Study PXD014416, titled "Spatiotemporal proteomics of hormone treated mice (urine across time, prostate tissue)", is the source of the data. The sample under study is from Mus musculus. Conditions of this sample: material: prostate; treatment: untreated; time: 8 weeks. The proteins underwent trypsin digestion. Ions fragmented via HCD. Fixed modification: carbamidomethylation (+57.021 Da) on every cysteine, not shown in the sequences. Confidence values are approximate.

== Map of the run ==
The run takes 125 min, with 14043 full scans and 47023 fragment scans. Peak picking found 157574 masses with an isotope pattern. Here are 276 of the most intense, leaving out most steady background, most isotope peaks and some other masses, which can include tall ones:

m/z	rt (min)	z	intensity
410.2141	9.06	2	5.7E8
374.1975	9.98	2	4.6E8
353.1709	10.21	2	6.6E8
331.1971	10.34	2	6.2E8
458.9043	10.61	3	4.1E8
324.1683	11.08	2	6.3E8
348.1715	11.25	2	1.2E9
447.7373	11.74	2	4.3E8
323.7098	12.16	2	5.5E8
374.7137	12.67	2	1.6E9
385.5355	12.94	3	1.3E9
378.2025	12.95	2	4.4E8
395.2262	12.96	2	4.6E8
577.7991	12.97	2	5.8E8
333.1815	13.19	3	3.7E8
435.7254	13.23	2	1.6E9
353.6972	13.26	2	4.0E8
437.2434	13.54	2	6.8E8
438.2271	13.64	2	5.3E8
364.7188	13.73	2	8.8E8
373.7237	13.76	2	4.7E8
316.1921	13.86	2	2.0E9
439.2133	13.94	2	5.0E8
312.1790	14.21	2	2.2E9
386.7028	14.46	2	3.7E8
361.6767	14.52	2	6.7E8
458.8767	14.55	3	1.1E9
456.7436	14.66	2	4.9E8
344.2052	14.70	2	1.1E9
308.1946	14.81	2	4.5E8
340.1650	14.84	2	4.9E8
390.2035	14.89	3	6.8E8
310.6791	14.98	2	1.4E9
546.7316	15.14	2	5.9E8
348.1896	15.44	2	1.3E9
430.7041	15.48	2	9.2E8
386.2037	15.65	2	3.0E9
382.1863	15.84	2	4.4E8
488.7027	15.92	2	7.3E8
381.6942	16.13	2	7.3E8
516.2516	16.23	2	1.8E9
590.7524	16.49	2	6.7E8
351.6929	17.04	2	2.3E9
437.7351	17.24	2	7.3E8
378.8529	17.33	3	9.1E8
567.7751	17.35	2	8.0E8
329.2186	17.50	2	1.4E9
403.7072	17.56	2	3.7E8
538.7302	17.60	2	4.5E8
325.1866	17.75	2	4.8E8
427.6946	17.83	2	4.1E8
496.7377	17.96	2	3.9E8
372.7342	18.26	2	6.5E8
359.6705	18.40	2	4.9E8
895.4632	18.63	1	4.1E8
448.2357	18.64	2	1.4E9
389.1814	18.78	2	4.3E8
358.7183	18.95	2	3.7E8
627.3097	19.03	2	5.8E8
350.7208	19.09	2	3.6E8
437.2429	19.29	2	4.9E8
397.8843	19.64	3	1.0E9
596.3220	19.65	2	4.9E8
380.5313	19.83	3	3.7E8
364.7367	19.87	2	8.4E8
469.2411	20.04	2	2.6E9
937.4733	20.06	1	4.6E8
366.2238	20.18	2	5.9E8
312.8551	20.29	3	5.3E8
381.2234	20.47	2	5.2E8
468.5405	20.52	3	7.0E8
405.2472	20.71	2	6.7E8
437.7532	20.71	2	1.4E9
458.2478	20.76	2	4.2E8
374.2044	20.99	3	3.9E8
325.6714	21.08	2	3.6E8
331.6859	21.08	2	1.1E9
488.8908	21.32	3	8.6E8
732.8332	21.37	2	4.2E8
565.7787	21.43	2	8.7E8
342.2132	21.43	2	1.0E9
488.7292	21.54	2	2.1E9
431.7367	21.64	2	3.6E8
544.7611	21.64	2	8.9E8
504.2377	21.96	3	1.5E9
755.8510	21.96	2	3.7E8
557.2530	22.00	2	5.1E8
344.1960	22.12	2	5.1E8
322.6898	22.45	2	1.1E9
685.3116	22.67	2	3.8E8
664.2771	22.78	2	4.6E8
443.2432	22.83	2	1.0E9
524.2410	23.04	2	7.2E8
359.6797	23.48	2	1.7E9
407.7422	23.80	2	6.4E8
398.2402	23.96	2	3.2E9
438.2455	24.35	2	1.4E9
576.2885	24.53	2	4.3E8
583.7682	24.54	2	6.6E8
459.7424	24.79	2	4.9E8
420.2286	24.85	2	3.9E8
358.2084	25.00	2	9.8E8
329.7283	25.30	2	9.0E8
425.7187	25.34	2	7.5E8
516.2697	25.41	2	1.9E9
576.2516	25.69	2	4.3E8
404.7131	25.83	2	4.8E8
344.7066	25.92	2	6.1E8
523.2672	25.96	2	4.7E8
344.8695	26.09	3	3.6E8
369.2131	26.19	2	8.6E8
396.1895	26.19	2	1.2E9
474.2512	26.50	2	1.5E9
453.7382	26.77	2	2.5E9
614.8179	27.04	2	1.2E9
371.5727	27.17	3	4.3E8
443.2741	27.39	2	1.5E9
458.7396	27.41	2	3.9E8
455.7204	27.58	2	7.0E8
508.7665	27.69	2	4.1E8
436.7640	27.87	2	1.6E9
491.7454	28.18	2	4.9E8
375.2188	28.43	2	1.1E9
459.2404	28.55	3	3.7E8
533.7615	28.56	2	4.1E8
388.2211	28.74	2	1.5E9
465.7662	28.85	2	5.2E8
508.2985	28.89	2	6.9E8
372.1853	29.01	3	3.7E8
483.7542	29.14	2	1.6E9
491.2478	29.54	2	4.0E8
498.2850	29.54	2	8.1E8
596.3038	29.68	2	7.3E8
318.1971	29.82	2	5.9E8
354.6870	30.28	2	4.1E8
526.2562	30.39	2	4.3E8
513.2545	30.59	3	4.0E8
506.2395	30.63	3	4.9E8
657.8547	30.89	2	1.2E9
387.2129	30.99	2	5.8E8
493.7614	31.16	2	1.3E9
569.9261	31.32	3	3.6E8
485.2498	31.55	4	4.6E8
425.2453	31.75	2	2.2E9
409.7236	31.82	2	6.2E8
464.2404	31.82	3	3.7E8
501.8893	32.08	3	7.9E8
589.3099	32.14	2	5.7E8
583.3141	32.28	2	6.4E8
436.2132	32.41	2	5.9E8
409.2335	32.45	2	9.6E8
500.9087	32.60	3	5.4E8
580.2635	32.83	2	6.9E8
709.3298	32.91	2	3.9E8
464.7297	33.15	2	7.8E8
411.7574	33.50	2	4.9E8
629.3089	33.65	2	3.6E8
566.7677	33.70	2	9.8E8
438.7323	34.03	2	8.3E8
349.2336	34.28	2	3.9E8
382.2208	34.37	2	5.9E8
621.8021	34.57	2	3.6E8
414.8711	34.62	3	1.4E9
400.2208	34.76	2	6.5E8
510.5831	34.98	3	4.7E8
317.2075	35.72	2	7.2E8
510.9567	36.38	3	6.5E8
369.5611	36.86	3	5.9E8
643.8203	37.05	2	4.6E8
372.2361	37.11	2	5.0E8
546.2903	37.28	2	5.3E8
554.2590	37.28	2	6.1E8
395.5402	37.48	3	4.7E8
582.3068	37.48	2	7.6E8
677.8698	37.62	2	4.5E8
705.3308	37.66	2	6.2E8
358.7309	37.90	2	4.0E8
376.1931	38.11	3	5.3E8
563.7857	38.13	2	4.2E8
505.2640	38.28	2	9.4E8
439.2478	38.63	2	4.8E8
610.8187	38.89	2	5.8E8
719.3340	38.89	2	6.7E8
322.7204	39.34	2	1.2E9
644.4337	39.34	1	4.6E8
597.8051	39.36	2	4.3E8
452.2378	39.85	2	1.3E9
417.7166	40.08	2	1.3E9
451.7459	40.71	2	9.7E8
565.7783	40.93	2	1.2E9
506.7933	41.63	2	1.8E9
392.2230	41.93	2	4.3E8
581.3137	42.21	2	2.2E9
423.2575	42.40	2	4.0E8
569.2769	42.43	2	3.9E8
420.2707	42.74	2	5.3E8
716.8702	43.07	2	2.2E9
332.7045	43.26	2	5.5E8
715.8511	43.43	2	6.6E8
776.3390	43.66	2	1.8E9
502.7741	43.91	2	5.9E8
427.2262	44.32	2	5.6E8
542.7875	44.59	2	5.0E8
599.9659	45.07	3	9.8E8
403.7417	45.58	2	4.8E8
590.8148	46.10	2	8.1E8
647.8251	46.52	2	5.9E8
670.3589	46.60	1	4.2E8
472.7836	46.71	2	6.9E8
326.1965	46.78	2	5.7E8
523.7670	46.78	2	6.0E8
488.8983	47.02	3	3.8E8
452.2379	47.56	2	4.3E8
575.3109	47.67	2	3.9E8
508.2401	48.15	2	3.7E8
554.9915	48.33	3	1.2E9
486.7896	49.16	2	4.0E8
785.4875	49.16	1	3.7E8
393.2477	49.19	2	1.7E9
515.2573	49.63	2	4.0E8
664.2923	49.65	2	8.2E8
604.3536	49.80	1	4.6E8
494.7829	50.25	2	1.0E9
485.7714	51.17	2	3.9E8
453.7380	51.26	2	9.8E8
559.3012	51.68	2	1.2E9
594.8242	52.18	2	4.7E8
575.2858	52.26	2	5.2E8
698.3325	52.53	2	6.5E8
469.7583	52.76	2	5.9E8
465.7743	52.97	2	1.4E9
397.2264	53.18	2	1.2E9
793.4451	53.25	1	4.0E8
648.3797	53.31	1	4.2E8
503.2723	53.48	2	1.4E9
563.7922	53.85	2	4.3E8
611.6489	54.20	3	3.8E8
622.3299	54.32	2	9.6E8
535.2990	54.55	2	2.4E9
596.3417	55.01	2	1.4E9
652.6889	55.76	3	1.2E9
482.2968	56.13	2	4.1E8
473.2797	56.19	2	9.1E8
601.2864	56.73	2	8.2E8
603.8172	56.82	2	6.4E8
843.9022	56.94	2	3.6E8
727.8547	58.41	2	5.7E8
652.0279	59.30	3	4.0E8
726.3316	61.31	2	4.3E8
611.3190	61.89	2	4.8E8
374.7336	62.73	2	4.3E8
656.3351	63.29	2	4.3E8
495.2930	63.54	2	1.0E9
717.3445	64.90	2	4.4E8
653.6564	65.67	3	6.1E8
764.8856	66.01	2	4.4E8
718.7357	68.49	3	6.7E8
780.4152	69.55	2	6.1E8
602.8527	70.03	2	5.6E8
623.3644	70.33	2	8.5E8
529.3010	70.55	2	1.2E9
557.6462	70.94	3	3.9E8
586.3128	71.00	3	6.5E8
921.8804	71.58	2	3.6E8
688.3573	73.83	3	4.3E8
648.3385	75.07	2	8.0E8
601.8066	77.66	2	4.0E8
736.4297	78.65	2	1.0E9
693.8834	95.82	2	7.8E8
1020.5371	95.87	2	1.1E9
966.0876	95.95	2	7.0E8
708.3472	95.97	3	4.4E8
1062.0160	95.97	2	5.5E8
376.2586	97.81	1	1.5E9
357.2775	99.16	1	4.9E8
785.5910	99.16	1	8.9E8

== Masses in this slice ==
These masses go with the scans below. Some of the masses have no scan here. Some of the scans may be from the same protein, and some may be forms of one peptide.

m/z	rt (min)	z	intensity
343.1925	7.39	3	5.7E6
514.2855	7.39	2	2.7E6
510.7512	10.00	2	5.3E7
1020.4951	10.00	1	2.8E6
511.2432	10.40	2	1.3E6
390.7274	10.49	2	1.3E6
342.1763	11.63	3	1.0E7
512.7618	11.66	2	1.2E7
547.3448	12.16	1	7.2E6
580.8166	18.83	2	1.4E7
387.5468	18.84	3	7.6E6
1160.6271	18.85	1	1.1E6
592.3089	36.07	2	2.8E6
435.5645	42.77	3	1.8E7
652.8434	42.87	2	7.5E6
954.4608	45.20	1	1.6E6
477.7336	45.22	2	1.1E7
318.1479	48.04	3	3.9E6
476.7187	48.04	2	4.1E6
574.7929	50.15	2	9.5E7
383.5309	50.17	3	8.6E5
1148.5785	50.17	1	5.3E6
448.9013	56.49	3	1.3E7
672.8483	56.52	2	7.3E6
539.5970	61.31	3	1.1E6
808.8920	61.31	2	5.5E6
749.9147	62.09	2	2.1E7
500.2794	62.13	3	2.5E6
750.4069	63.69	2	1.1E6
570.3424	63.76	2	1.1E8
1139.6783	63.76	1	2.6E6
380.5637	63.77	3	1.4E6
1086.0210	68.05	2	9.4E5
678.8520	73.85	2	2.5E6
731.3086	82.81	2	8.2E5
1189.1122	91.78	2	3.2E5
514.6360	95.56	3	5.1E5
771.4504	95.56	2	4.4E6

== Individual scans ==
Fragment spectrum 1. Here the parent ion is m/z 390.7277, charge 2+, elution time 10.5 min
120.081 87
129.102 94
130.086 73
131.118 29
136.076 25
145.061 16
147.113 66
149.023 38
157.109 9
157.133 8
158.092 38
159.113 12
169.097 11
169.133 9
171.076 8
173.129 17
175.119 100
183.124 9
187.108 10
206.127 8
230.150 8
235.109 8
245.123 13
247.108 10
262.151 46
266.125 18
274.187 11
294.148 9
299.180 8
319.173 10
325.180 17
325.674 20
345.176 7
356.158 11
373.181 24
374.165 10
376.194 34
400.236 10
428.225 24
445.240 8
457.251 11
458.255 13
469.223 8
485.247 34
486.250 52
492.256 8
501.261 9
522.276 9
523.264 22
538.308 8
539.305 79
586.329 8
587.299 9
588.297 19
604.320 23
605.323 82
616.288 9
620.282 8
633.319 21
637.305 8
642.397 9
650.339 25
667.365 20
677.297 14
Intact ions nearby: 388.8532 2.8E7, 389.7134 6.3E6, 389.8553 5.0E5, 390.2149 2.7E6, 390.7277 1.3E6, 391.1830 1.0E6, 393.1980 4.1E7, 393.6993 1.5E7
Sequence: LQGAHVR
Confidence: 95%
Protein: Histidine--tRNA ligase, cytoplasmic (Hars1, Q61035)
Peak assignments: y1 = 175.119, y2 = 274.187, y5 = 539.305, y6 = 667.365, y1-H2O = 157.109, y1-NH3 = 158.092, y5-NH3 = 522.276, y6-NH3 = 650.339, y6-NH3²⁺ = 325.674, GAH internal = 266.125
Further peaks fit a co-eluting peptide: SGNFGGSR, 2+, precursor 391.18. Ions: b2 = 145.061, y2 = 262.151, y3 = 319.173, y4 = 376.194, y5 = 523.264, y6 = 637.305

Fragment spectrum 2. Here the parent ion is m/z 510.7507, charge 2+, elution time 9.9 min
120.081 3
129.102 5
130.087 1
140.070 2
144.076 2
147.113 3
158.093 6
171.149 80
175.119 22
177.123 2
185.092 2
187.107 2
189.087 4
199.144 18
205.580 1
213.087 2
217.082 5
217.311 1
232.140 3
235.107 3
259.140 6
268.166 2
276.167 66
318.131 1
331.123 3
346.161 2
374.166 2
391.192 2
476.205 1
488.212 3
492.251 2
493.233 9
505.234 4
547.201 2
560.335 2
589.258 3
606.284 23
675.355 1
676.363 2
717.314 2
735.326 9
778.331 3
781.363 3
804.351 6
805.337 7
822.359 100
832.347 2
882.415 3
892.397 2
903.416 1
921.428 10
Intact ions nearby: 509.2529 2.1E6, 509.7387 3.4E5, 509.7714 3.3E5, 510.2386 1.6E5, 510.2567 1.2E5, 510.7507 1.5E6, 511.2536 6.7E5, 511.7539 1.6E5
Sequence: VVSETNDTR
Confidence: 99%
Protein: Keratin, type I cytoskeletal 18 (Krt18, P05784) (or a close relative)
Peak assignments: y1 = 175.119, y2 = 276.167, y3 = 391.192, y4 = 505.234, y5 = 606.284, y6 = 735.326, y7 = 822.359, y8 = 921.428, b2 = 199.144, y1-NH3 = 158.093, y2-NH3 = 259.140, y3-NH3 = 374.166, y4-NH3 = 488.212, y5-NH3 = 589.258, y6-H2O = 717.314, y7-H2O = 804.351, y7-NH3 = 805.337, y8-H2O = 903.416, b3-H2O = 268.166, a2 = 171.149, VS internal = 187.107, SE-CO internal = 189.087, SE internal = 217.082, SET internal = 318.131, TND internal = 331.123

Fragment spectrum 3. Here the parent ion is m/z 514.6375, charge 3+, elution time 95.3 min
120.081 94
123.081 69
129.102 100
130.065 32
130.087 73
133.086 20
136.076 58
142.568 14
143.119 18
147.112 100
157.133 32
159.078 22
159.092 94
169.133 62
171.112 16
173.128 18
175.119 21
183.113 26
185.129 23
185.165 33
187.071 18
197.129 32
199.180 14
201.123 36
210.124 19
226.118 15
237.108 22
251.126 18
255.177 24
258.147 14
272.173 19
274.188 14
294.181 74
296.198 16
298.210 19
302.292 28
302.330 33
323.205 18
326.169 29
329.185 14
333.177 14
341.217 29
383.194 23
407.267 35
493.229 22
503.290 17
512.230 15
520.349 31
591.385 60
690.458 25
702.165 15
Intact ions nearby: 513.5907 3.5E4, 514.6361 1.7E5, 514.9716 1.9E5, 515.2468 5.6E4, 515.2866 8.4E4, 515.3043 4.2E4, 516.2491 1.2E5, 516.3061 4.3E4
Sequence: VLQPVEGEVAILFK
Confidence: 99%
Protein: CD166 antigen (Alcam, Q61490)
Peak assignments: y1 = 147.112, y2 = 294.181, y3 = 407.267, y4 = 520.349, y5 = 591.385, y5²⁺ = 296.198, y6 = 690.458, y9²⁺ = 503.290, b3 = 341.217, y1-H2O = 129.102, y1-NH3 = 130.087, b3-H2O = 323.205, a2 = 185.165, AIL internal = 298.210, PVE internal = 326.169, PVEG internal = 383.194, imm F = 120.081

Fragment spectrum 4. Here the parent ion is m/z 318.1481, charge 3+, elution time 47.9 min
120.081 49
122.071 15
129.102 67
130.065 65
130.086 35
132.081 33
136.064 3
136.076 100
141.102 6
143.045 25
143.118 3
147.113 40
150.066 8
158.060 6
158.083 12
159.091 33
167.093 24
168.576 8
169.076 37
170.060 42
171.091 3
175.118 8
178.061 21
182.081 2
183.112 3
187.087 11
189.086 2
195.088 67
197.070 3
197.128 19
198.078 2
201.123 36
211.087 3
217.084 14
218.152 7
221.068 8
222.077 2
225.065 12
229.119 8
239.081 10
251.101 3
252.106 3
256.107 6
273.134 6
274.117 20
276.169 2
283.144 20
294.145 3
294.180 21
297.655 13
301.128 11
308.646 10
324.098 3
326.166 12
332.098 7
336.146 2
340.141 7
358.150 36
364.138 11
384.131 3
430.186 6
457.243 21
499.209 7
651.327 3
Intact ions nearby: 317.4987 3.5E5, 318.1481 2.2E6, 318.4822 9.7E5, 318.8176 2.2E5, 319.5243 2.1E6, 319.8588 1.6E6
Sequence: DWGHYFK
Confidence: 98%
Protein: Keratin, type I cytoskeletal 18 (Krt18, P05784) (or a close relative)
Peak assignments: y1 = 147.113, y2 = 294.180, y3 = 457.243, y4²⁺ = 297.655, y5 = 651.327, y5²⁺ = 326.166, y1-H2O = 129.102, y1-NH3 = 130.086, y2-H2O = 276.169, a2 = 274.117, GHY internal = 358.150, imm F = 120.081, imm Y = 136.076, imm W = 159.091

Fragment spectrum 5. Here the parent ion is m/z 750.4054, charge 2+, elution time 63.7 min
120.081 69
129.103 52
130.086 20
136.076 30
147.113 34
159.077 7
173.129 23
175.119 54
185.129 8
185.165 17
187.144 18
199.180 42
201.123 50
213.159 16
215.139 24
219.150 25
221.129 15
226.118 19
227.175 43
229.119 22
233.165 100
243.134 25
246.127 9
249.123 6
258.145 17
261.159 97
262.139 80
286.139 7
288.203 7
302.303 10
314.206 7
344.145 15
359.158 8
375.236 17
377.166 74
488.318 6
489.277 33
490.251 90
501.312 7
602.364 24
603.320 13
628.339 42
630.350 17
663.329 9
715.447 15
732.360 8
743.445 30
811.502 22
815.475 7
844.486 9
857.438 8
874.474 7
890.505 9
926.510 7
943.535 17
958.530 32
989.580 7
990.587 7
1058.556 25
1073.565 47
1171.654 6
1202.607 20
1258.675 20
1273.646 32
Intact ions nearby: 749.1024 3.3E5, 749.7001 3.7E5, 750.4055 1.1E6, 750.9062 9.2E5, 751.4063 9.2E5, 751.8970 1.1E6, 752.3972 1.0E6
Sequence: LLAEN[Deamidated]NEIISNIR
Confidence: 98%
Protein: Alpha-mannosidase 2 (Man2a1, P27046)
Peak assignments: y1 = 175.119, y2 = 288.203, y4 = 489.277, y5 = 602.364, y6 = 715.447, y7 = 844.486, y8 = 958.530, y9 = 1073.565, y10 = 1202.607, y11 = 1273.646, b2 = 227.175, a2 = 199.180, IIS internal = 314.206

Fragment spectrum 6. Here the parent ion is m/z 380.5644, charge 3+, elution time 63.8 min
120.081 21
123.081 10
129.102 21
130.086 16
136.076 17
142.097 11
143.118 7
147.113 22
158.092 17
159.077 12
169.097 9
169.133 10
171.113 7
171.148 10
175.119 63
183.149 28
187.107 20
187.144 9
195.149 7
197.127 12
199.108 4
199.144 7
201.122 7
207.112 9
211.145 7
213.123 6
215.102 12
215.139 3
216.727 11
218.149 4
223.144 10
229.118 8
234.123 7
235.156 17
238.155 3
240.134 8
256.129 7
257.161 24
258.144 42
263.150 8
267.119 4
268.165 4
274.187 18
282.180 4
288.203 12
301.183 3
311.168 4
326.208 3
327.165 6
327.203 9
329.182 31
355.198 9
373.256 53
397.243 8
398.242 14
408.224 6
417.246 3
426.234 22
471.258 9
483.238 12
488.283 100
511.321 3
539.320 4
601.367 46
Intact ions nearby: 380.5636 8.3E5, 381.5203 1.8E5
Sequence: TGVAPIIDVVR
Confidence: 99%
Protein: Large ribosomal subunit protein uL15 (Rpl27a, P14115)
Peak assignments: y1 = 175.119, y2 = 274.187, y3 = 373.256, y4 = 488.283, y5 = 601.367, y5²⁺ = 301.183, b2 = 159.077, b3 = 258.144, b4 = 329.182, b5 = 426.234, b6 = 539.320, y1-NH3 = 158.092, y2-NH3 = 257.161, y4-NH3 = 471.258, b3-H2O = 240.134, b4-H2O = 311.168, b5-H2O = 408.224, a5 = 398.242, a6 = 511.321, VA-CO internal = 143.118, AP internal = 169.097, VA internal = 171.113, VV-CO internal = 171.148, PI-CO internal = 183.149, DV-CO internal = 187.107, VV internal = 199.144, ID-CO internal = 201.122, PI internal = 211.145, DV internal = 215.102, ID internal = 229.118, VAP internal = 268.165, API internal = 282.180

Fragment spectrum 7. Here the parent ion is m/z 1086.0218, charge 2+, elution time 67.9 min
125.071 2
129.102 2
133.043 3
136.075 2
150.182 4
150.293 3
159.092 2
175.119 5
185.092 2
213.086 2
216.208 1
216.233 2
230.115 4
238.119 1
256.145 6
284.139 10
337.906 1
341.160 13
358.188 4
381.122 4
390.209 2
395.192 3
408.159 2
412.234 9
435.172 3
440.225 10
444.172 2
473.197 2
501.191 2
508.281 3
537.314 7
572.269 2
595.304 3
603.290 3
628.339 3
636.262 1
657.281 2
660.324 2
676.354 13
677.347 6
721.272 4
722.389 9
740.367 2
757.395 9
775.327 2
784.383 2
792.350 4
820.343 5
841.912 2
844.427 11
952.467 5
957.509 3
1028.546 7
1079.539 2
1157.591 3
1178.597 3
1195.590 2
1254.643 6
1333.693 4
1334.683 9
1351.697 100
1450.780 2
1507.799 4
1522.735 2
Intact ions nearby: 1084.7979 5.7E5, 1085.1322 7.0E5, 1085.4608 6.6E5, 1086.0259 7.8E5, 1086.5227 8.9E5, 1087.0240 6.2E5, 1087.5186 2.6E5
Sequence: YGCPWGVPPEAISPGNVQSR
Confidence: 99%
Protein: Alpha-mannosidase 2 (Man2a1, P27046)
Peak assignments: y1 = 175.119, y3 = 390.209, y7 = 757.395, y8 = 844.427, y9 = 957.509, y10 = 1028.546, y11 = 1157.591, y12 = 1254.643, y13 = 1351.697, y13²⁺ = 676.354, y15 = 1507.799, b3 = 381.122, b6 = 721.272, b7 = 820.343, y7-NH3 = 740.367, y13-H2O = 1333.693, a7 = 792.350, SP internal = 185.092, PW-CO internal = 256.145, PW internal = 284.139, PWG internal = 341.160, PPEA internal = 395.192, CPW internal = 444.172, GCPW internal = 501.191, PPEAIS internal = 595.304, imm C(cam) = 133.043, imm Y = 136.075, imm W = 159.092

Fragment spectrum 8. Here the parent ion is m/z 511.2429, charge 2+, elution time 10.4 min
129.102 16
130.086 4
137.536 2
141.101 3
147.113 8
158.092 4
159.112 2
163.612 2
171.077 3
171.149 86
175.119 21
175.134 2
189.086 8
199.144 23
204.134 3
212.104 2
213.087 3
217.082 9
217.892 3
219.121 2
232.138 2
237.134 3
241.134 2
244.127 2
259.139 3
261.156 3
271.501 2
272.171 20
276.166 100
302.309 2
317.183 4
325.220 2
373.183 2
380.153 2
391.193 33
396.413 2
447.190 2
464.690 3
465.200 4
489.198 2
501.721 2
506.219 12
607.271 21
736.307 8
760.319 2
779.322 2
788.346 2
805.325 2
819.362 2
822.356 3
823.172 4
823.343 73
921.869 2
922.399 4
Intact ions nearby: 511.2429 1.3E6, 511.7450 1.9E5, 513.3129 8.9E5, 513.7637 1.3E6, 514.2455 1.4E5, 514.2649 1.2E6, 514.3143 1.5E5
Compared with scan 2, the neutral mass is about 0.98 Da heavier. The peaks in common include scan 2's b2, y1, y2 and y3. Moved by the same mass: that scan's y4 to 506.219, y5 to 607.271, y6 to 736.307, y7 to 823.343.
Sequence: VVSETN[Deamidated]DTR
Confidence: 99%
Protein: Keratin, type I cytoskeletal 18 (Krt18, P05784) (or a close relative)
Peak assignments: y1 = 175.119, y2 = 276.166, y3 = 391.193, y4 = 506.219, y5 = 607.271, y6 = 736.307, y7 = 823.343, b2 = 199.144, y1-NH3 = 158.092, y2-NH3 = 259.139, y3-H2O = 373.183, y4-NH3 = 489.198, y7-H2O = 805.325, a2 = 171.149, SE-CO internal = 189.086, SE internal = 217.082

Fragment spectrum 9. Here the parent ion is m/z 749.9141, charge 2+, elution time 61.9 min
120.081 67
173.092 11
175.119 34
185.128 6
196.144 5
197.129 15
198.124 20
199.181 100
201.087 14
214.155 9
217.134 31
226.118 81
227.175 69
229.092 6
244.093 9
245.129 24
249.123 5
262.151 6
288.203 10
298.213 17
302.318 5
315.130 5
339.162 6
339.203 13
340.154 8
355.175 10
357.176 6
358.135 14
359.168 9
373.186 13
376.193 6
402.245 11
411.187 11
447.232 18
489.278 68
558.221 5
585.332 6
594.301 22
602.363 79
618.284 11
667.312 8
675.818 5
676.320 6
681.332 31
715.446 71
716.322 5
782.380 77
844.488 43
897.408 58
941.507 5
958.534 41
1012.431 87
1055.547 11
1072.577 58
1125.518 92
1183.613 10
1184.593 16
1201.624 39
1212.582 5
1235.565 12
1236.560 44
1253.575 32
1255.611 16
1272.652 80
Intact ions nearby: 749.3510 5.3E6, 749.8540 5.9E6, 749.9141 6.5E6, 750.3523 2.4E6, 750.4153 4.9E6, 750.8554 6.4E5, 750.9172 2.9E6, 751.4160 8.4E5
Relative to scan 5, the neutral mass is about 0.98 Da lighter. The peaks in common include scan 5's b2, y1, y2, y4, y5, y6, y7 and y8. Shifted by that mass: that scan's y9 to 1072.577, y10 to 1201.624, y11 to 1272.652.
Sequence: LLAENNEIISNIR
Confidence: 99%
Protein: Alpha-mannosidase 2 (Man2a1, P27046)
Peak assignments: y1 = 175.119, y2 = 288.203, y3 = 402.245, y4 = 489.278, y5 = 602.363, y6 = 715.446, y7 = 844.488, y8 = 958.534, y9 = 1072.577, y10 = 1201.624, y11 = 1272.652, b2 = 227.175, b3 = 298.213, y5-NH3 = 585.332, y8-NH3 = 941.507, y9-NH3 = 1055.547, y10-H2O = 1183.613, y10-NH3 = 1184.593, a2 = 199.181, AE-CO internal = 173.092, LA internal = 185.128, AE internal = 201.087, NN internal = 229.092, EN internal = 244.093, AEN internal = 315.130, NEI internal = 357.176, ENN internal = 358.135
Further peaks fit a co-eluting peptide: FPQLDDTSFANSR, 2+, precursor 749.35. Ions: b2 = 245.129, y2 = 262.151, b3 = 373.186, y3 = 376.193, y4 = 447.232, y5 = 594.301, y6 = 681.332, b6 = 716.322, y7 = 782.380, y8 = 897.408, y9 = 1012.431, y10 = 1125.518, b11 = 1236.560, y11 = 1253.575

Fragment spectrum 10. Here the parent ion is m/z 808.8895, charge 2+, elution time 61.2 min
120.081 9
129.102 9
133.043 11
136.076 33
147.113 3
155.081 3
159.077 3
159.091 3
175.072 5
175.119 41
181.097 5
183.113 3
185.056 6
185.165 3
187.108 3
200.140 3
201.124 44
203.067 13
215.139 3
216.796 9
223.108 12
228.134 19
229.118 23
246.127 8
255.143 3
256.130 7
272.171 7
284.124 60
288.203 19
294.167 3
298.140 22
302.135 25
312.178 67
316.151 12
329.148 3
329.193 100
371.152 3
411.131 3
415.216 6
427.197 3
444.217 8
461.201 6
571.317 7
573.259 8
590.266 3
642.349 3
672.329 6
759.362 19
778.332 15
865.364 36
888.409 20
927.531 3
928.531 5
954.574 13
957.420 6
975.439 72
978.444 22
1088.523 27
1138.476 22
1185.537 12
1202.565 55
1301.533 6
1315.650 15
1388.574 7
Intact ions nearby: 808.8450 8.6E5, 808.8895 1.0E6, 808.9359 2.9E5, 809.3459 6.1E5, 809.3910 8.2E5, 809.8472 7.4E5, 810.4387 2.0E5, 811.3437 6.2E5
Sequence: DSVINLSESVEDGPR
Confidence: 99%
Protein: Alpha-mannosidase 2 (Man2a1, P27046)
Peak assignments: y1 = 175.119, y2 = 272.171, y3 = 329.193, y4 = 444.217, y5 = 573.259, y6 = 672.329, y7 = 759.362, y8 = 888.409, y9 = 975.439, y10 = 1088.523, y11 = 1202.565, y12 = 1315.650, b2 = 203.067, b3 = 302.135, b4 = 415.216, b6 = 642.349, y2-NH3 = 255.143, y4-NH3 = 427.197, y9-H2O = 957.420, y11-NH3 = 1185.537, b2-H2O = 185.056, b3-H2O = 284.124, a2 = 175.072, GP internal = 155.081, LS-H2O internal = 183.113, SV internal = 187.108, IN-CO internal = 200.140, LS internal = 201.124, IN internal = 228.134
Further peaks fit a co-eluting peptide: DLSYCLSGMYDHR, 2+, precursor 808.84. Ions: b2 = 229.118, y2 = 312.178, b3 = 316.151, y4 = 590.266, y6 = 778.332, y7 = 865.364, y8 = 978.444, y9 = 1138.476, y10 = 1301.533, y11 = 1388.574

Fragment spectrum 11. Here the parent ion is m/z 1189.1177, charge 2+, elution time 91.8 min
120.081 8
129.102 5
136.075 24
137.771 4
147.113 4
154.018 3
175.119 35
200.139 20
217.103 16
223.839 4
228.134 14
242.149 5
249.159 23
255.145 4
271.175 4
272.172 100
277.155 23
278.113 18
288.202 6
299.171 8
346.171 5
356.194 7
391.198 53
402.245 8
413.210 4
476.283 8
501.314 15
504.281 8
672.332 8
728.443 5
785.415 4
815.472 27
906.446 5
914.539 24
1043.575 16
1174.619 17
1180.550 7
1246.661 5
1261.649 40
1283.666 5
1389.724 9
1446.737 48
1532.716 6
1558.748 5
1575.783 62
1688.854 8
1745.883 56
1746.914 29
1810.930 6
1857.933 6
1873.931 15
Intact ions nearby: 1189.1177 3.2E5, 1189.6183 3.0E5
Sequence: LYNIQGIEGQSMEVSNIVNIR
Confidence: 99%
Protein: Alpha-mannosidase 2 (Man2a1, P27046)
Peak assignments: y1 = 175.119, y2 = 288.202, y3 = 402.245, y4 = 501.314, y6 = 728.443, y7 = 815.472, y8 = 914.539, y9 = 1043.575, y10 = 1174.619, y11 = 1261.649, y12 = 1389.724, y13 = 1446.737, y14 = 1575.783, y15 = 1688.854, y16 = 1745.883, y17 = 1873.931, b2 = 277.155, b3 = 391.198, b4 = 504.281, y2-NH3 = 271.175, y14-NH3 = 1558.748, b6-NH3 = 672.332, b7-NH3 = 785.415, a2 = 249.159, a4 = 476.283, NI-CO internal = 200.139, NI internal = 228.134, IQ internal = 242.149, YN internal = 278.113, IQG internal = 299.171, NIQ internal = 356.194, imm Y = 136.075

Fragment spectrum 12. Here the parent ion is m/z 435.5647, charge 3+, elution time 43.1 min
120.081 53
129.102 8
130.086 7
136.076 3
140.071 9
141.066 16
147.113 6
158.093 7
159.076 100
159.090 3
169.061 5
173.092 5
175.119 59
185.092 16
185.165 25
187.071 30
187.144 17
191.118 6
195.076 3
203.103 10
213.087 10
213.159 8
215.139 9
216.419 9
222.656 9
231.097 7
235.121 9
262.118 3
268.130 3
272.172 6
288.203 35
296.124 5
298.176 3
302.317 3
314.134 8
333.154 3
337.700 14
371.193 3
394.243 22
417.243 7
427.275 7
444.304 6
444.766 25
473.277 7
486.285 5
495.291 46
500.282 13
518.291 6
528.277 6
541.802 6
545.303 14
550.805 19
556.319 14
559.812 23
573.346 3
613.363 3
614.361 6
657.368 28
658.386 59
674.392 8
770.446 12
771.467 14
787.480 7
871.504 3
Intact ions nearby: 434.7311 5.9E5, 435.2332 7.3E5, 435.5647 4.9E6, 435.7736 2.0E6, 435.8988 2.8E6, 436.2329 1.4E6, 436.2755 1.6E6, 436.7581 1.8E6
Sequence: DAETTLTELRR
Confidence: 99%
Protein: Keratin, type I cytoskeletal 18 (Krt18, P05784) (or a close relative)
Peak assignments: y1 = 175.119, y3 = 444.304, y3²⁺ = 222.656, y4 = 573.346, y5 = 674.392, y5²⁺ = 337.700, y6 = 787.480, y6²⁺ = 394.243, y7²⁺ = 444.766, y8²⁺ = 495.291, y9²⁺ = 559.812, b2 = 187.071, y1-NH3 = 158.093, y3-NH3 = 427.275, y4-NH3 = 556.319, y5-NH3 = 657.368, y6-NH3 = 770.446, y7-NH3 = 871.504, y8-H2O²⁺ = 486.285, y9-H2O²⁺ = 550.805, b2-H2O = 169.061, a2 = 159.076, TT-H2O internal = 185.092, TL-CO internal = 187.144, TT internal = 203.103, ET-H2O internal = 213.087, TL internal = 215.139, ET internal = 231.097, TELR internal = 500.282

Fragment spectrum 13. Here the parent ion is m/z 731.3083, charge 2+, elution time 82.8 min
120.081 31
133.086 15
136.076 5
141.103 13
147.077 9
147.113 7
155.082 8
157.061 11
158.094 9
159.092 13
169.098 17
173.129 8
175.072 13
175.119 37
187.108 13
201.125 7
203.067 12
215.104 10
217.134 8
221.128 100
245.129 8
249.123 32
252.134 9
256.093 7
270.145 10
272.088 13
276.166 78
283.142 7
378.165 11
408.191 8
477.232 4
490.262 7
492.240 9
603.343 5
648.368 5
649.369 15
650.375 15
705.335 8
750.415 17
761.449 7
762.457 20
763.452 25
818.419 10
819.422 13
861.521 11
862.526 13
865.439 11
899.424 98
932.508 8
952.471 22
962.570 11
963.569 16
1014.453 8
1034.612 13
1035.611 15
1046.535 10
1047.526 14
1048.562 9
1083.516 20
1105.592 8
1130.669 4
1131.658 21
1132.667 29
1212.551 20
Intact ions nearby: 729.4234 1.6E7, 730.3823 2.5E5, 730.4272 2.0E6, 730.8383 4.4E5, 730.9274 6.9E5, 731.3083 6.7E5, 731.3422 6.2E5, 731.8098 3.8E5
Sequence: SSDSADPFYWMR
Confidence: 85%
Protein: Protein transport protein Sec61 subunit alpha isoform 1 (Sec61a1, P61620) (or a close relative)
Peak assignments: y1 = 175.119, y3 = 492.240, y6 = 899.424, y7 = 1014.453, b2 = 175.072, y1-NH3 = 158.094, b2-H2O = 157.061, b3-H2O = 272.088, a2 = 147.077, PFY internal = 408.191, imm F = 120.081, imm Y = 136.076, imm W = 159.092

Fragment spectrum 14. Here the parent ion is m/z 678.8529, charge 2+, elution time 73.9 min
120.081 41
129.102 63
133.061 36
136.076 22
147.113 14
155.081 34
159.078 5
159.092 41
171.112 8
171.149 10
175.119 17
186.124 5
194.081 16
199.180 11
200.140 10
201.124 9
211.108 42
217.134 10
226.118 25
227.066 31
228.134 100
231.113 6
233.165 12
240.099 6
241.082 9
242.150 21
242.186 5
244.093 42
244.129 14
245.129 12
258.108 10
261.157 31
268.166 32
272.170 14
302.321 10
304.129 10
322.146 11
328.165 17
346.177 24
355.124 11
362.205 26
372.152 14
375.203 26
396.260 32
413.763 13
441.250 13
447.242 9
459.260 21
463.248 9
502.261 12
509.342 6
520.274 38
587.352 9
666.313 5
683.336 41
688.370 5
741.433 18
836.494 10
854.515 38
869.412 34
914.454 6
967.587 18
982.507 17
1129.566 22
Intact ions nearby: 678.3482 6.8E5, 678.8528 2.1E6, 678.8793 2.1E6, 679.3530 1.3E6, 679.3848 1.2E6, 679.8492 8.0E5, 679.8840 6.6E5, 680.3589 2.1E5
Sequence: VQFLWYGTTNK
Confidence: 99%
Protein: Alpha-mannosidase 2 (Man2a1, P27046)
Peak assignments: y1 = 147.113, y2 = 261.157, y3 = 362.205, y4 = 463.248, y5 = 520.274, y6 = 683.336, y7 = 869.412, y8 = 982.507, y9 = 1129.566, b2 = 228.134, b3 = 375.203, y1-H2O = 129.102, y2-NH3 = 244.129, y5-H2O = 502.261, y6-NH3 = 666.313, b2-NH3 = 211.108, a2 = 200.140, GT internal = 159.078, FLW internal = 447.242, imm F = 120.081, imm Y = 136.076, imm W = 159.092

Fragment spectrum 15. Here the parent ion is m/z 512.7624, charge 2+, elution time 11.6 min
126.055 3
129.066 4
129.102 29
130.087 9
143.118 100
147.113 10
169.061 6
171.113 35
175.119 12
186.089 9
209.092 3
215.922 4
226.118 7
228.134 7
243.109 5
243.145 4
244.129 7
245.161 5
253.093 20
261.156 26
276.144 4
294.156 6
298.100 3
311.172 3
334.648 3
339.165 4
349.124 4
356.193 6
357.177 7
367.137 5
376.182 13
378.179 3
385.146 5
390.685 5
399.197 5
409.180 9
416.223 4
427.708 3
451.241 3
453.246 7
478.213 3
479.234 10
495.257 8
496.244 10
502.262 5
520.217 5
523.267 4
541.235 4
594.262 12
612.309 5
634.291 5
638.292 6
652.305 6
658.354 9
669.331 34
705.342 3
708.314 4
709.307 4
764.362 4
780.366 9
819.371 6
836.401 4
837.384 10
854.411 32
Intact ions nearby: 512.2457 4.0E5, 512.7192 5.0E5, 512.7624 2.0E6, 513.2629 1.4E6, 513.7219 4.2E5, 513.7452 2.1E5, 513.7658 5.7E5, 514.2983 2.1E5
Sequence: GLGQGVHDNK
Confidence: 99%
Protein: Alpha-mannosidase 2 (Man2a1, P27046)
Peak assignments: y1 = 147.113, y2 = 261.156, y3 = 376.182, y5 = 612.309, y6 = 669.331, y7²⁺ = 399.197, y8 = 854.411, y8²⁺ = 427.708, b2 = 171.113, b3 = 228.134, b4 = 356.193, b8 = 764.362, y1-H2O = 129.102, y1-NH3 = 130.087, y2-H2O = 243.145, y2-NH3 = 244.129, y6-NH3 = 652.305, y7-NH3 = 780.366, y7-NH3²⁺ = 390.685, y8-H2O = 836.401, y8-NH3 = 837.384, b4-NH3 = 339.165, b6-NH3 = 495.257, a2 = 143.118, GQ internal = 186.089, GQG internal = 243.109, HD internal = 253.093, GVH internal = 294.156, HDN internal = 367.137, GVHD internal = 409.180

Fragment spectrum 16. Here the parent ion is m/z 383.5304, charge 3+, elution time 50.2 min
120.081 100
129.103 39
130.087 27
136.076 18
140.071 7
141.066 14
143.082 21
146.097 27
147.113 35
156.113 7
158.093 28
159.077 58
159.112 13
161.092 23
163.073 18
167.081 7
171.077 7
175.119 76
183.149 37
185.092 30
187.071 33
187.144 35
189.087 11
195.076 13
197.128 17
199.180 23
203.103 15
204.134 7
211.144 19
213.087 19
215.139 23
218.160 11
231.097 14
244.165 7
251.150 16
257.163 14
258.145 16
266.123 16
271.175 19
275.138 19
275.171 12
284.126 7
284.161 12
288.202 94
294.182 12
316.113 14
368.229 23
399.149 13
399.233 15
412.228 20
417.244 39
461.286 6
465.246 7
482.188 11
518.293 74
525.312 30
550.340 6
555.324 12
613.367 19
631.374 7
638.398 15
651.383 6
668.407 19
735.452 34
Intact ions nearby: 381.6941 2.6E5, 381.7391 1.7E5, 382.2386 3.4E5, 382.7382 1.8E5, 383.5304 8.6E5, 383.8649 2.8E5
Compared with scan 12, the neutral mass is about 156.10 Da lighter. Recurring here: scan 12's b2 and y1. Shifted by that mass: that scan's y3 to 288.202 (y2 here), y4 to 417.244 (y3 here), y5 to 518.293 (y4 here), y6 to 631.374 (y5 here).
Sequence: DAETTLTELR
Confidence: 99%
Protein: Keratin, type I cytoskeletal 18 (Krt18, P05784) (or a close relative)
Peak assignments: y1 = 175.119, y2 = 288.202, y3 = 417.244, y4 = 518.293, y5 = 631.374, b2 = 187.071, b3 = 316.113, y1-NH3 = 158.093, y2-NH3 = 271.175, y3-H2O = 399.233, y5-H2O = 613.367, b4-H2O = 399.149, a2 = 159.077
Further peaks fit a co-eluting peptide: STLIPILHQK, 3+, precursor 383.90. Ions: y1 = 147.113, b2 = 189.087, y2 = 275.171, y3 = 412.228, y4 = 525.312, y5 = 638.398, y6 = 735.452

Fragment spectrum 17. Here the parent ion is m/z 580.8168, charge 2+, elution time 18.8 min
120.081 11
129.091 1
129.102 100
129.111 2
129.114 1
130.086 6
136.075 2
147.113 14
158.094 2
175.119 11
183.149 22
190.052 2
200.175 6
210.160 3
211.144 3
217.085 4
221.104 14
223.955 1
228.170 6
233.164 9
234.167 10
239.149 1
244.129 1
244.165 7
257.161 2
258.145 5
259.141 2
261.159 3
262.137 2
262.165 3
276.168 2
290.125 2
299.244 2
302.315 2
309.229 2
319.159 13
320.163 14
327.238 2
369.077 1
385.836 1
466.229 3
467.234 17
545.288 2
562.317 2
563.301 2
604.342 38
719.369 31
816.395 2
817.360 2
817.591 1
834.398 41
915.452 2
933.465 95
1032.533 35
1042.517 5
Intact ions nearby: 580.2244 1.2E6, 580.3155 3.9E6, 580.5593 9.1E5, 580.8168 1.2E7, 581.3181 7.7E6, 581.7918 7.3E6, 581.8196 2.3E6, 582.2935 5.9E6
Sequence: KVVDDTNITR
Confidence: 99%
Protein: Keratin, type I cytoskeletal 18 (Krt18, P05784) (or a close relative)
Peak assignments: y1 = 175.119, y2 = 276.168, y5 = 604.342, y6 = 719.369, y7 = 834.398, y8 = 933.465, y8²⁺ = 467.234, y9 = 1032.533, b2 = 228.170, b3 = 327.238, y1-NH3 = 158.094, y2-NH3 = 259.141, y8-H2O = 915.452, b2-H2O = 210.160, b2-NH3 = 211.144, b3-H2O = 309.229, a2 = 200.175, a3 = 299.244, imm R = 129.114

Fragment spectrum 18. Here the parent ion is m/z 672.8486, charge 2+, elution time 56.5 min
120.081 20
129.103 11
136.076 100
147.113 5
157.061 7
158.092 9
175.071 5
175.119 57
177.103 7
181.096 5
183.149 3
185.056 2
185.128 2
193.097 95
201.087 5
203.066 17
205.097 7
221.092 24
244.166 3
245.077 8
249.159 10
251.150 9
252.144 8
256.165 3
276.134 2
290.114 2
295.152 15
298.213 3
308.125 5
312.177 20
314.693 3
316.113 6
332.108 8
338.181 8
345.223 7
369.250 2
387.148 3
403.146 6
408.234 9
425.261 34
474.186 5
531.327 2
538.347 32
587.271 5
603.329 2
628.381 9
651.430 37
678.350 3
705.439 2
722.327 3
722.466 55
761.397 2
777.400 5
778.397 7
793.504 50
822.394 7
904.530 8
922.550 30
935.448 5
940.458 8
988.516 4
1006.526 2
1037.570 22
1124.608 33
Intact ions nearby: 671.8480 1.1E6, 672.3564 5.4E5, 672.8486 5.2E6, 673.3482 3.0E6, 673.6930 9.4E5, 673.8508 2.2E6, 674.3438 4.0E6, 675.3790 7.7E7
Sequence: GYSDEAALILHR
Confidence: 99%
Protein: Alpha-mannosidase 2 (Man2a1, P27046)
Peak assignments: y1 = 175.119, y2 = 312.177, y3 = 425.261, y4 = 538.347, y5 = 651.430, y6 = 722.466, y7 = 793.504, y8 = 922.550, y9 = 1037.570, y10 = 1124.608, b2 = 221.092, b3 = 308.125, y1-NH3 = 158.092, y2-NH3 = 295.152, y3-NH3 = 408.234, y6-NH3 = 705.439, y8-H2O = 904.530, b3-H2O = 290.114, a2 = 193.097, SD-CO internal = 175.071, SD-H2O internal = 185.056, AL internal = 185.128, EA internal = 201.087, SD internal = 203.066, DE internal = 245.077, LH internal = 251.150, AAL internal = 256.165, ALI internal = 298.213, DEA internal = 316.113, SDE internal = 332.108, AALI internal = 369.250, DEAA internal = 387.148, SDEA internal = 403.146, imm Y = 136.076

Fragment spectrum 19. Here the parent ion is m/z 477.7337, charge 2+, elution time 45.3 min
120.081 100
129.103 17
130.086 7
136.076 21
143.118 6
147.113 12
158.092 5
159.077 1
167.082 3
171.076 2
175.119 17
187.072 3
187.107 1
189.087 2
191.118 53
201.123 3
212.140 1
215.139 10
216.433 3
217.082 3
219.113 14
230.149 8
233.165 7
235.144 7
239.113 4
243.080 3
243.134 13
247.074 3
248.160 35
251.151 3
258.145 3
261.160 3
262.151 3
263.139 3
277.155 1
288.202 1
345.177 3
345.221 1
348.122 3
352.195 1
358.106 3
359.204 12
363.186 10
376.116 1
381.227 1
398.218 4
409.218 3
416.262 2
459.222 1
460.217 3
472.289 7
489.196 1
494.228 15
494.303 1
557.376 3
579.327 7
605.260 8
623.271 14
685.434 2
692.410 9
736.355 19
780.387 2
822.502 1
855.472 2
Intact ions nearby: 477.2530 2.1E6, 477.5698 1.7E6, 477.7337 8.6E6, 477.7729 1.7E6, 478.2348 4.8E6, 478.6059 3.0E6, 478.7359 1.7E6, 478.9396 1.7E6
Sequence: AFLEMDTK
Confidence: 99%
Protein: Alpha-mannosidase 2 (Man2a1, P27046)
Peak assignments: y1 = 147.113, y2 = 248.160, y3 = 363.186, y4 = 494.228, y5 = 623.271, y6 = 736.355, b2 = 219.113, y1-H2O = 129.103, y1-NH3 = 130.086, y2-H2O = 230.149, y3-H2O = 345.177, y5-H2O = 605.260, a2 = 191.118, DT-CO internal = 189.087, LE-CO internal = 215.139, DT internal = 217.082, FL-CO internal = 233.165, LE internal = 243.134, MD internal = 247.074, FL internal = 261.160, MDT internal = 348.122, EMD-H2O internal = 358.106, EMD internal = 376.116, imm F = 120.081

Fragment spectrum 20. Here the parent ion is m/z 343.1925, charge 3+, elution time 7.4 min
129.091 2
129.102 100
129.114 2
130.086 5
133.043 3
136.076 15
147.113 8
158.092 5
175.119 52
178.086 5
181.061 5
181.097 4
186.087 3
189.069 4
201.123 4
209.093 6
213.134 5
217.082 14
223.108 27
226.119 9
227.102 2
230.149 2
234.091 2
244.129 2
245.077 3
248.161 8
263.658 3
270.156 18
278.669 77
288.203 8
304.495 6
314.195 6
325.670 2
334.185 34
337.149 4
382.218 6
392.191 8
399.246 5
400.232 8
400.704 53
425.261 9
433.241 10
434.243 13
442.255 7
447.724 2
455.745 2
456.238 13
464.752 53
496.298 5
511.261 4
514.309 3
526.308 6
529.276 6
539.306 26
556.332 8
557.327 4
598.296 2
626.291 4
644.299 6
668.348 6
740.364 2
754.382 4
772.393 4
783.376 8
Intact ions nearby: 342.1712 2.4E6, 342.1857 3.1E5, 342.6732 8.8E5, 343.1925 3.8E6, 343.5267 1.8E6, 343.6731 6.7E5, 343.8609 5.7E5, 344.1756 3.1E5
Sequence: VKDEPQRR
Confidence: 99%
Protein: Non-histone chromosomal protein HMG-17 (Hmgn2, P09602)
Peak assignments: y1 = 175.119, y4 = 556.332, y4²⁺ = 278.669, y6²⁺ = 400.704, y7²⁺ = 464.752, y1-NH3 = 158.092, y2-NH3 = 314.195, y3-NH3 = 442.255, y4-NH3 = 539.306, y4-NH3²⁺ = 270.156, y5-NH3 = 668.348, y5-H2O²⁺ = 334.185, y6-NH3 = 783.376, y6-NH3²⁺ = 392.191, y7-H2O²⁺ = 455.745, y7-NH3²⁺ = 456.238, EP-H2O internal = 209.093, DE-CO internal = 217.082, PQ internal = 226.119, EP internal = 227.102, KD internal = 244.129, DE internal = 245.077, PQR internal = 382.218, EPQR internal = 511.261, imm R = 129.114

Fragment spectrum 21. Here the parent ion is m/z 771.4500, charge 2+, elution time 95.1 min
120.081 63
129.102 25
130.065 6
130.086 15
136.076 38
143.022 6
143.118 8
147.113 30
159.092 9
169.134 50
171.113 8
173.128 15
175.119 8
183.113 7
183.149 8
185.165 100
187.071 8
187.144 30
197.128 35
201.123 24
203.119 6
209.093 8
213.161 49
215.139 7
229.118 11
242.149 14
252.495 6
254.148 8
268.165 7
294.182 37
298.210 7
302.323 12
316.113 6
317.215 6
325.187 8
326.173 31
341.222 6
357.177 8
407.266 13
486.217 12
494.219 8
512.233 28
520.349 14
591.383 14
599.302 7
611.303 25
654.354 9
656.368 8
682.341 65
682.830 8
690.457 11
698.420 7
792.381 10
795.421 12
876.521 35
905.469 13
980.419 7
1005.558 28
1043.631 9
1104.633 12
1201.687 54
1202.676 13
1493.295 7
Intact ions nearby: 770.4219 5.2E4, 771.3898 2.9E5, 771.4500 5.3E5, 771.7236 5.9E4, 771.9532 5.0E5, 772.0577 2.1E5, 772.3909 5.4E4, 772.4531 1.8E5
Same neutral mass as scan 3, at another charge and at about the same time. Recurring here: that scan's b3, y1, y2, y3, y4, y5 and y6.
Sequence: VLQPVEGEVAILFK
Confidence: 99%
Protein: CD166 antigen (Alcam, Q61490)
Peak assignments: y1 = 147.113, y2 = 294.182, y3 = 407.266, y4 = 520.349, y5 = 591.383, y6 = 690.457, y8 = 876.521, y9 = 1005.558, y10 = 1104.633, y11 = 1201.687, b2 = 213.161, b3 = 341.222, y1-H2O = 129.102, y1-NH3 = 130.086, y12-H2O²⁺ = 656.368, a2 = 185.165, VA-CO internal = 143.118, PV-CO internal = 169.134, VA internal = 171.113, EG internal = 187.071, PV internal = 197.128, VE-CO internal = 201.123, VE internal = 229.118, LQ internal = 242.149, EGE internal = 316.113, QPV internal = 325.187, PVE internal = 326.173, GEVA internal = 357.177, PVEGE internal = 512.233, PVEGEV internal = 611.303, imm F = 120.081

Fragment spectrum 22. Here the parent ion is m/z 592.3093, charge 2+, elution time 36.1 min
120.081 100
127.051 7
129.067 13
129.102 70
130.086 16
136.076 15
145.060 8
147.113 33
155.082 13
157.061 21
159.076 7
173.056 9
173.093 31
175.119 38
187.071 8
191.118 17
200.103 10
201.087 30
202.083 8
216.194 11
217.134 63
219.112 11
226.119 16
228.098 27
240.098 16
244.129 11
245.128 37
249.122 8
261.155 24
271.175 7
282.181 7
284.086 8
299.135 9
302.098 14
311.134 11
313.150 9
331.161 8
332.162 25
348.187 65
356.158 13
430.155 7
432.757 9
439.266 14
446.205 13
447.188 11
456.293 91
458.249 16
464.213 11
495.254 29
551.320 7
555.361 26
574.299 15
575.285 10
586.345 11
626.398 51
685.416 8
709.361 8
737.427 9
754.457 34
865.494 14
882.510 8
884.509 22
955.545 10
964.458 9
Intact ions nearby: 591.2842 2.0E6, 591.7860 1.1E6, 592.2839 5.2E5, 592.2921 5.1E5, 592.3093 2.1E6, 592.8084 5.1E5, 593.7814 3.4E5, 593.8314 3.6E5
Sequence: N[Deamidated]GEQQAVPALR
Confidence: 98%
Protein: Protein disulfide-isomerase A5 (Pdia5, Q921X9)
Peak assignments: y1 = 175.119, y4 = 456.293, y5 = 555.361, y6 = 626.398, y7 = 754.457, y8 = 882.510, b2 = 173.056, b3 = 302.098, b4 = 430.155, y2-NH3 = 271.175, y4-NH3 = 439.266, y7-NH3 = 737.427, y8-NH3 = 865.494, b3-H2O = 284.086, a2 = 145.060, PAL internal = 282.181

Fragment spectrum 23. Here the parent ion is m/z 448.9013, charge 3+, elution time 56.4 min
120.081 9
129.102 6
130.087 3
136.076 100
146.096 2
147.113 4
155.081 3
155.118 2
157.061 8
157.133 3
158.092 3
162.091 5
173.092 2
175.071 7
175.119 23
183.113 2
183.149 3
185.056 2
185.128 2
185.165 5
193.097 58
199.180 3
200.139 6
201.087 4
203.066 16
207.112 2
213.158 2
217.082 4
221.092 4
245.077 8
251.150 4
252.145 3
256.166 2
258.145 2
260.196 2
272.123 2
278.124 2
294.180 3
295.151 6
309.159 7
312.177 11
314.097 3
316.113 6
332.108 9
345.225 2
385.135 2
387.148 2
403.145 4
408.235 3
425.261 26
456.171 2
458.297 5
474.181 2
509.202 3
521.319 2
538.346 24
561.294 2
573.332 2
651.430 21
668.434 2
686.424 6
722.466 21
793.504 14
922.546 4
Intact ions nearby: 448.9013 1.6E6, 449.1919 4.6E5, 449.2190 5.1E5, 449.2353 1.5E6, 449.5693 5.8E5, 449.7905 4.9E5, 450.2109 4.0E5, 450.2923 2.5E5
Same neutral mass as scan 18, at another charge and at about the same time. Shared peaks include scan 18's y1, y2, y3, y4, y5, y6, y7 and y8.
Sequence: GYSDEAALILHR
Confidence: 99%
Protein: Alpha-mannosidase 2 (Man2a1, P27046)
Peak assignments: y1 = 175.119, y2 = 312.177, y3 = 425.261, y4 = 538.346, y5 = 651.430, y6 = 722.466, y7 = 793.504, y8 = 922.546, b2 = 221.092, y1-NH3 = 158.092, y2-NH3 = 295.151, y3-NH3 = 408.235, y4-NH3 = 521.319, a2 = 193.097, AL-CO internal = 157.133, EA-CO internal = 173.092, SD-CO internal = 175.071, SD-H2O internal = 185.056, AL internal = 185.128, EA internal = 201.087, SD internal = 203.066, DE-CO internal = 217.082, DE internal = 245.077, LH internal = 251.150, AAL internal = 256.166, EAA internal = 272.123, SDE-H2O internal = 314.097, DEA internal = 316.113, SDE internal = 332.108, DEAA internal = 387.148, SDEA internal = 403.145, imm Y = 136.076

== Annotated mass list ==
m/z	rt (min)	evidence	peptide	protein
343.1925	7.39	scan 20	VKDEPQRR	Hmgn2
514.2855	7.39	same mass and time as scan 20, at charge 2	VKDEPQRR	Hmgn2
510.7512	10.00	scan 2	VVSETNDTR	Krt18 (or a close relative)
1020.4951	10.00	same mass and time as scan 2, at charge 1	VVSETNDTR	Krt18 (or a close relative)
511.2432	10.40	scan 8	VVSETN[Deamidated]DTR	Krt18 (or a close relative)
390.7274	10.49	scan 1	LQGAHVR	Hars1
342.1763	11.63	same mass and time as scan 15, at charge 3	GLGQGVHDNK	Man2a1
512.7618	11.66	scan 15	GLGQGVHDNK	Man2a1
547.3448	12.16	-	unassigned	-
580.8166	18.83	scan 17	KVVDDTNITR	Krt18 (or a close relative)
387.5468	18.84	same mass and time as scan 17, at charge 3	KVVDDTNITR	Krt18 (or a close relative)
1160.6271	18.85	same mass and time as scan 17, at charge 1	KVVDDTNITR	Krt18 (or a close relative)
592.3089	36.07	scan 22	N[Deamidated]GEQQAVPALR	Pdia5
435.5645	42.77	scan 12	DAETTLTELRR	Krt18 (or a close relative)
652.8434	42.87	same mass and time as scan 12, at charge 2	DAETTLTELRR	Krt18 (or a close relative)
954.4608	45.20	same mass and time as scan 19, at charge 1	AFLEMDTK	Man2a1
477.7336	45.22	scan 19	AFLEMDTK	Man2a1
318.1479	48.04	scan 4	DWGHYFK	Krt18 (or a close relative)
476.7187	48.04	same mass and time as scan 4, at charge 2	DWGHYFK	Krt18 (or a close relative)
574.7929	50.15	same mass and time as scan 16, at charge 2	DAETTLTELR	Krt18 (or a close relative)
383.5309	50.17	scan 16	DAETTLTELR	Krt18 (or a close relative)
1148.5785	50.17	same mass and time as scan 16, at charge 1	DAETTLTELR	Krt18 (or a close relative)
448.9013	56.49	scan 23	GYSDEAALILHR	Man2a1
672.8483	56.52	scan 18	GYSDEAALILHR	Man2a1
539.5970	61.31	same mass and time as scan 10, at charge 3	DSVINLSESVEDGPR	Man2a1
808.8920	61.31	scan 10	DSVINLSESVEDGPR	Man2a1
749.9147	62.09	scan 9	LLAENNEIISNIR	Man2a1
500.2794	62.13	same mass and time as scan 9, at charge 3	LLAENNEIISNIR	Man2a1
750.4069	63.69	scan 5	LLAEN[Deamidated]NEIISNIR	Man2a1
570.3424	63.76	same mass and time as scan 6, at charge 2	TGVAPIIDVVR	Rpl27a
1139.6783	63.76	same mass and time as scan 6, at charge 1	TGVAPIIDVVR	Rpl27a
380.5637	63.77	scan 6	TGVAPIIDVVR	Rpl27a
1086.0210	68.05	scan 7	YGCPWGVPPEAISPGNVQSR	Man2a1
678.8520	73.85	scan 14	VQFLWYGTTNK	Man2a1
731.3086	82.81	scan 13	SSDSADPFYWMR	Sec61a1 (or a close relative)
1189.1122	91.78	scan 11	LYNIQGIEGQSMEVSNIVNIR	Man2a1
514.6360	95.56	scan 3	VLQPVEGEVAILFK	Alcam
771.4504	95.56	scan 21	VLQPVEGEVAILFK	Alcam

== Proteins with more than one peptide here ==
- Scans 2, 4, 8, 12, 16 and 17: 5 peptides of Keratin, type I cytoskeletal 18 (Krt18, P05784). These scans cover residues 118-124, 180-189, 284-294 and 411-419 of its 423 residues.
- Scans 5, 7, 9, 10, 11, 14, 15, 18, 19 and 23: 8 peptides of Alpha-mannosidase 2 (Man2a1, P27046). These scans cover residues 61-88, 379-398, 620-627, 792-802, 852-872, 966-975 and 1065-1076 of its 1150 residues.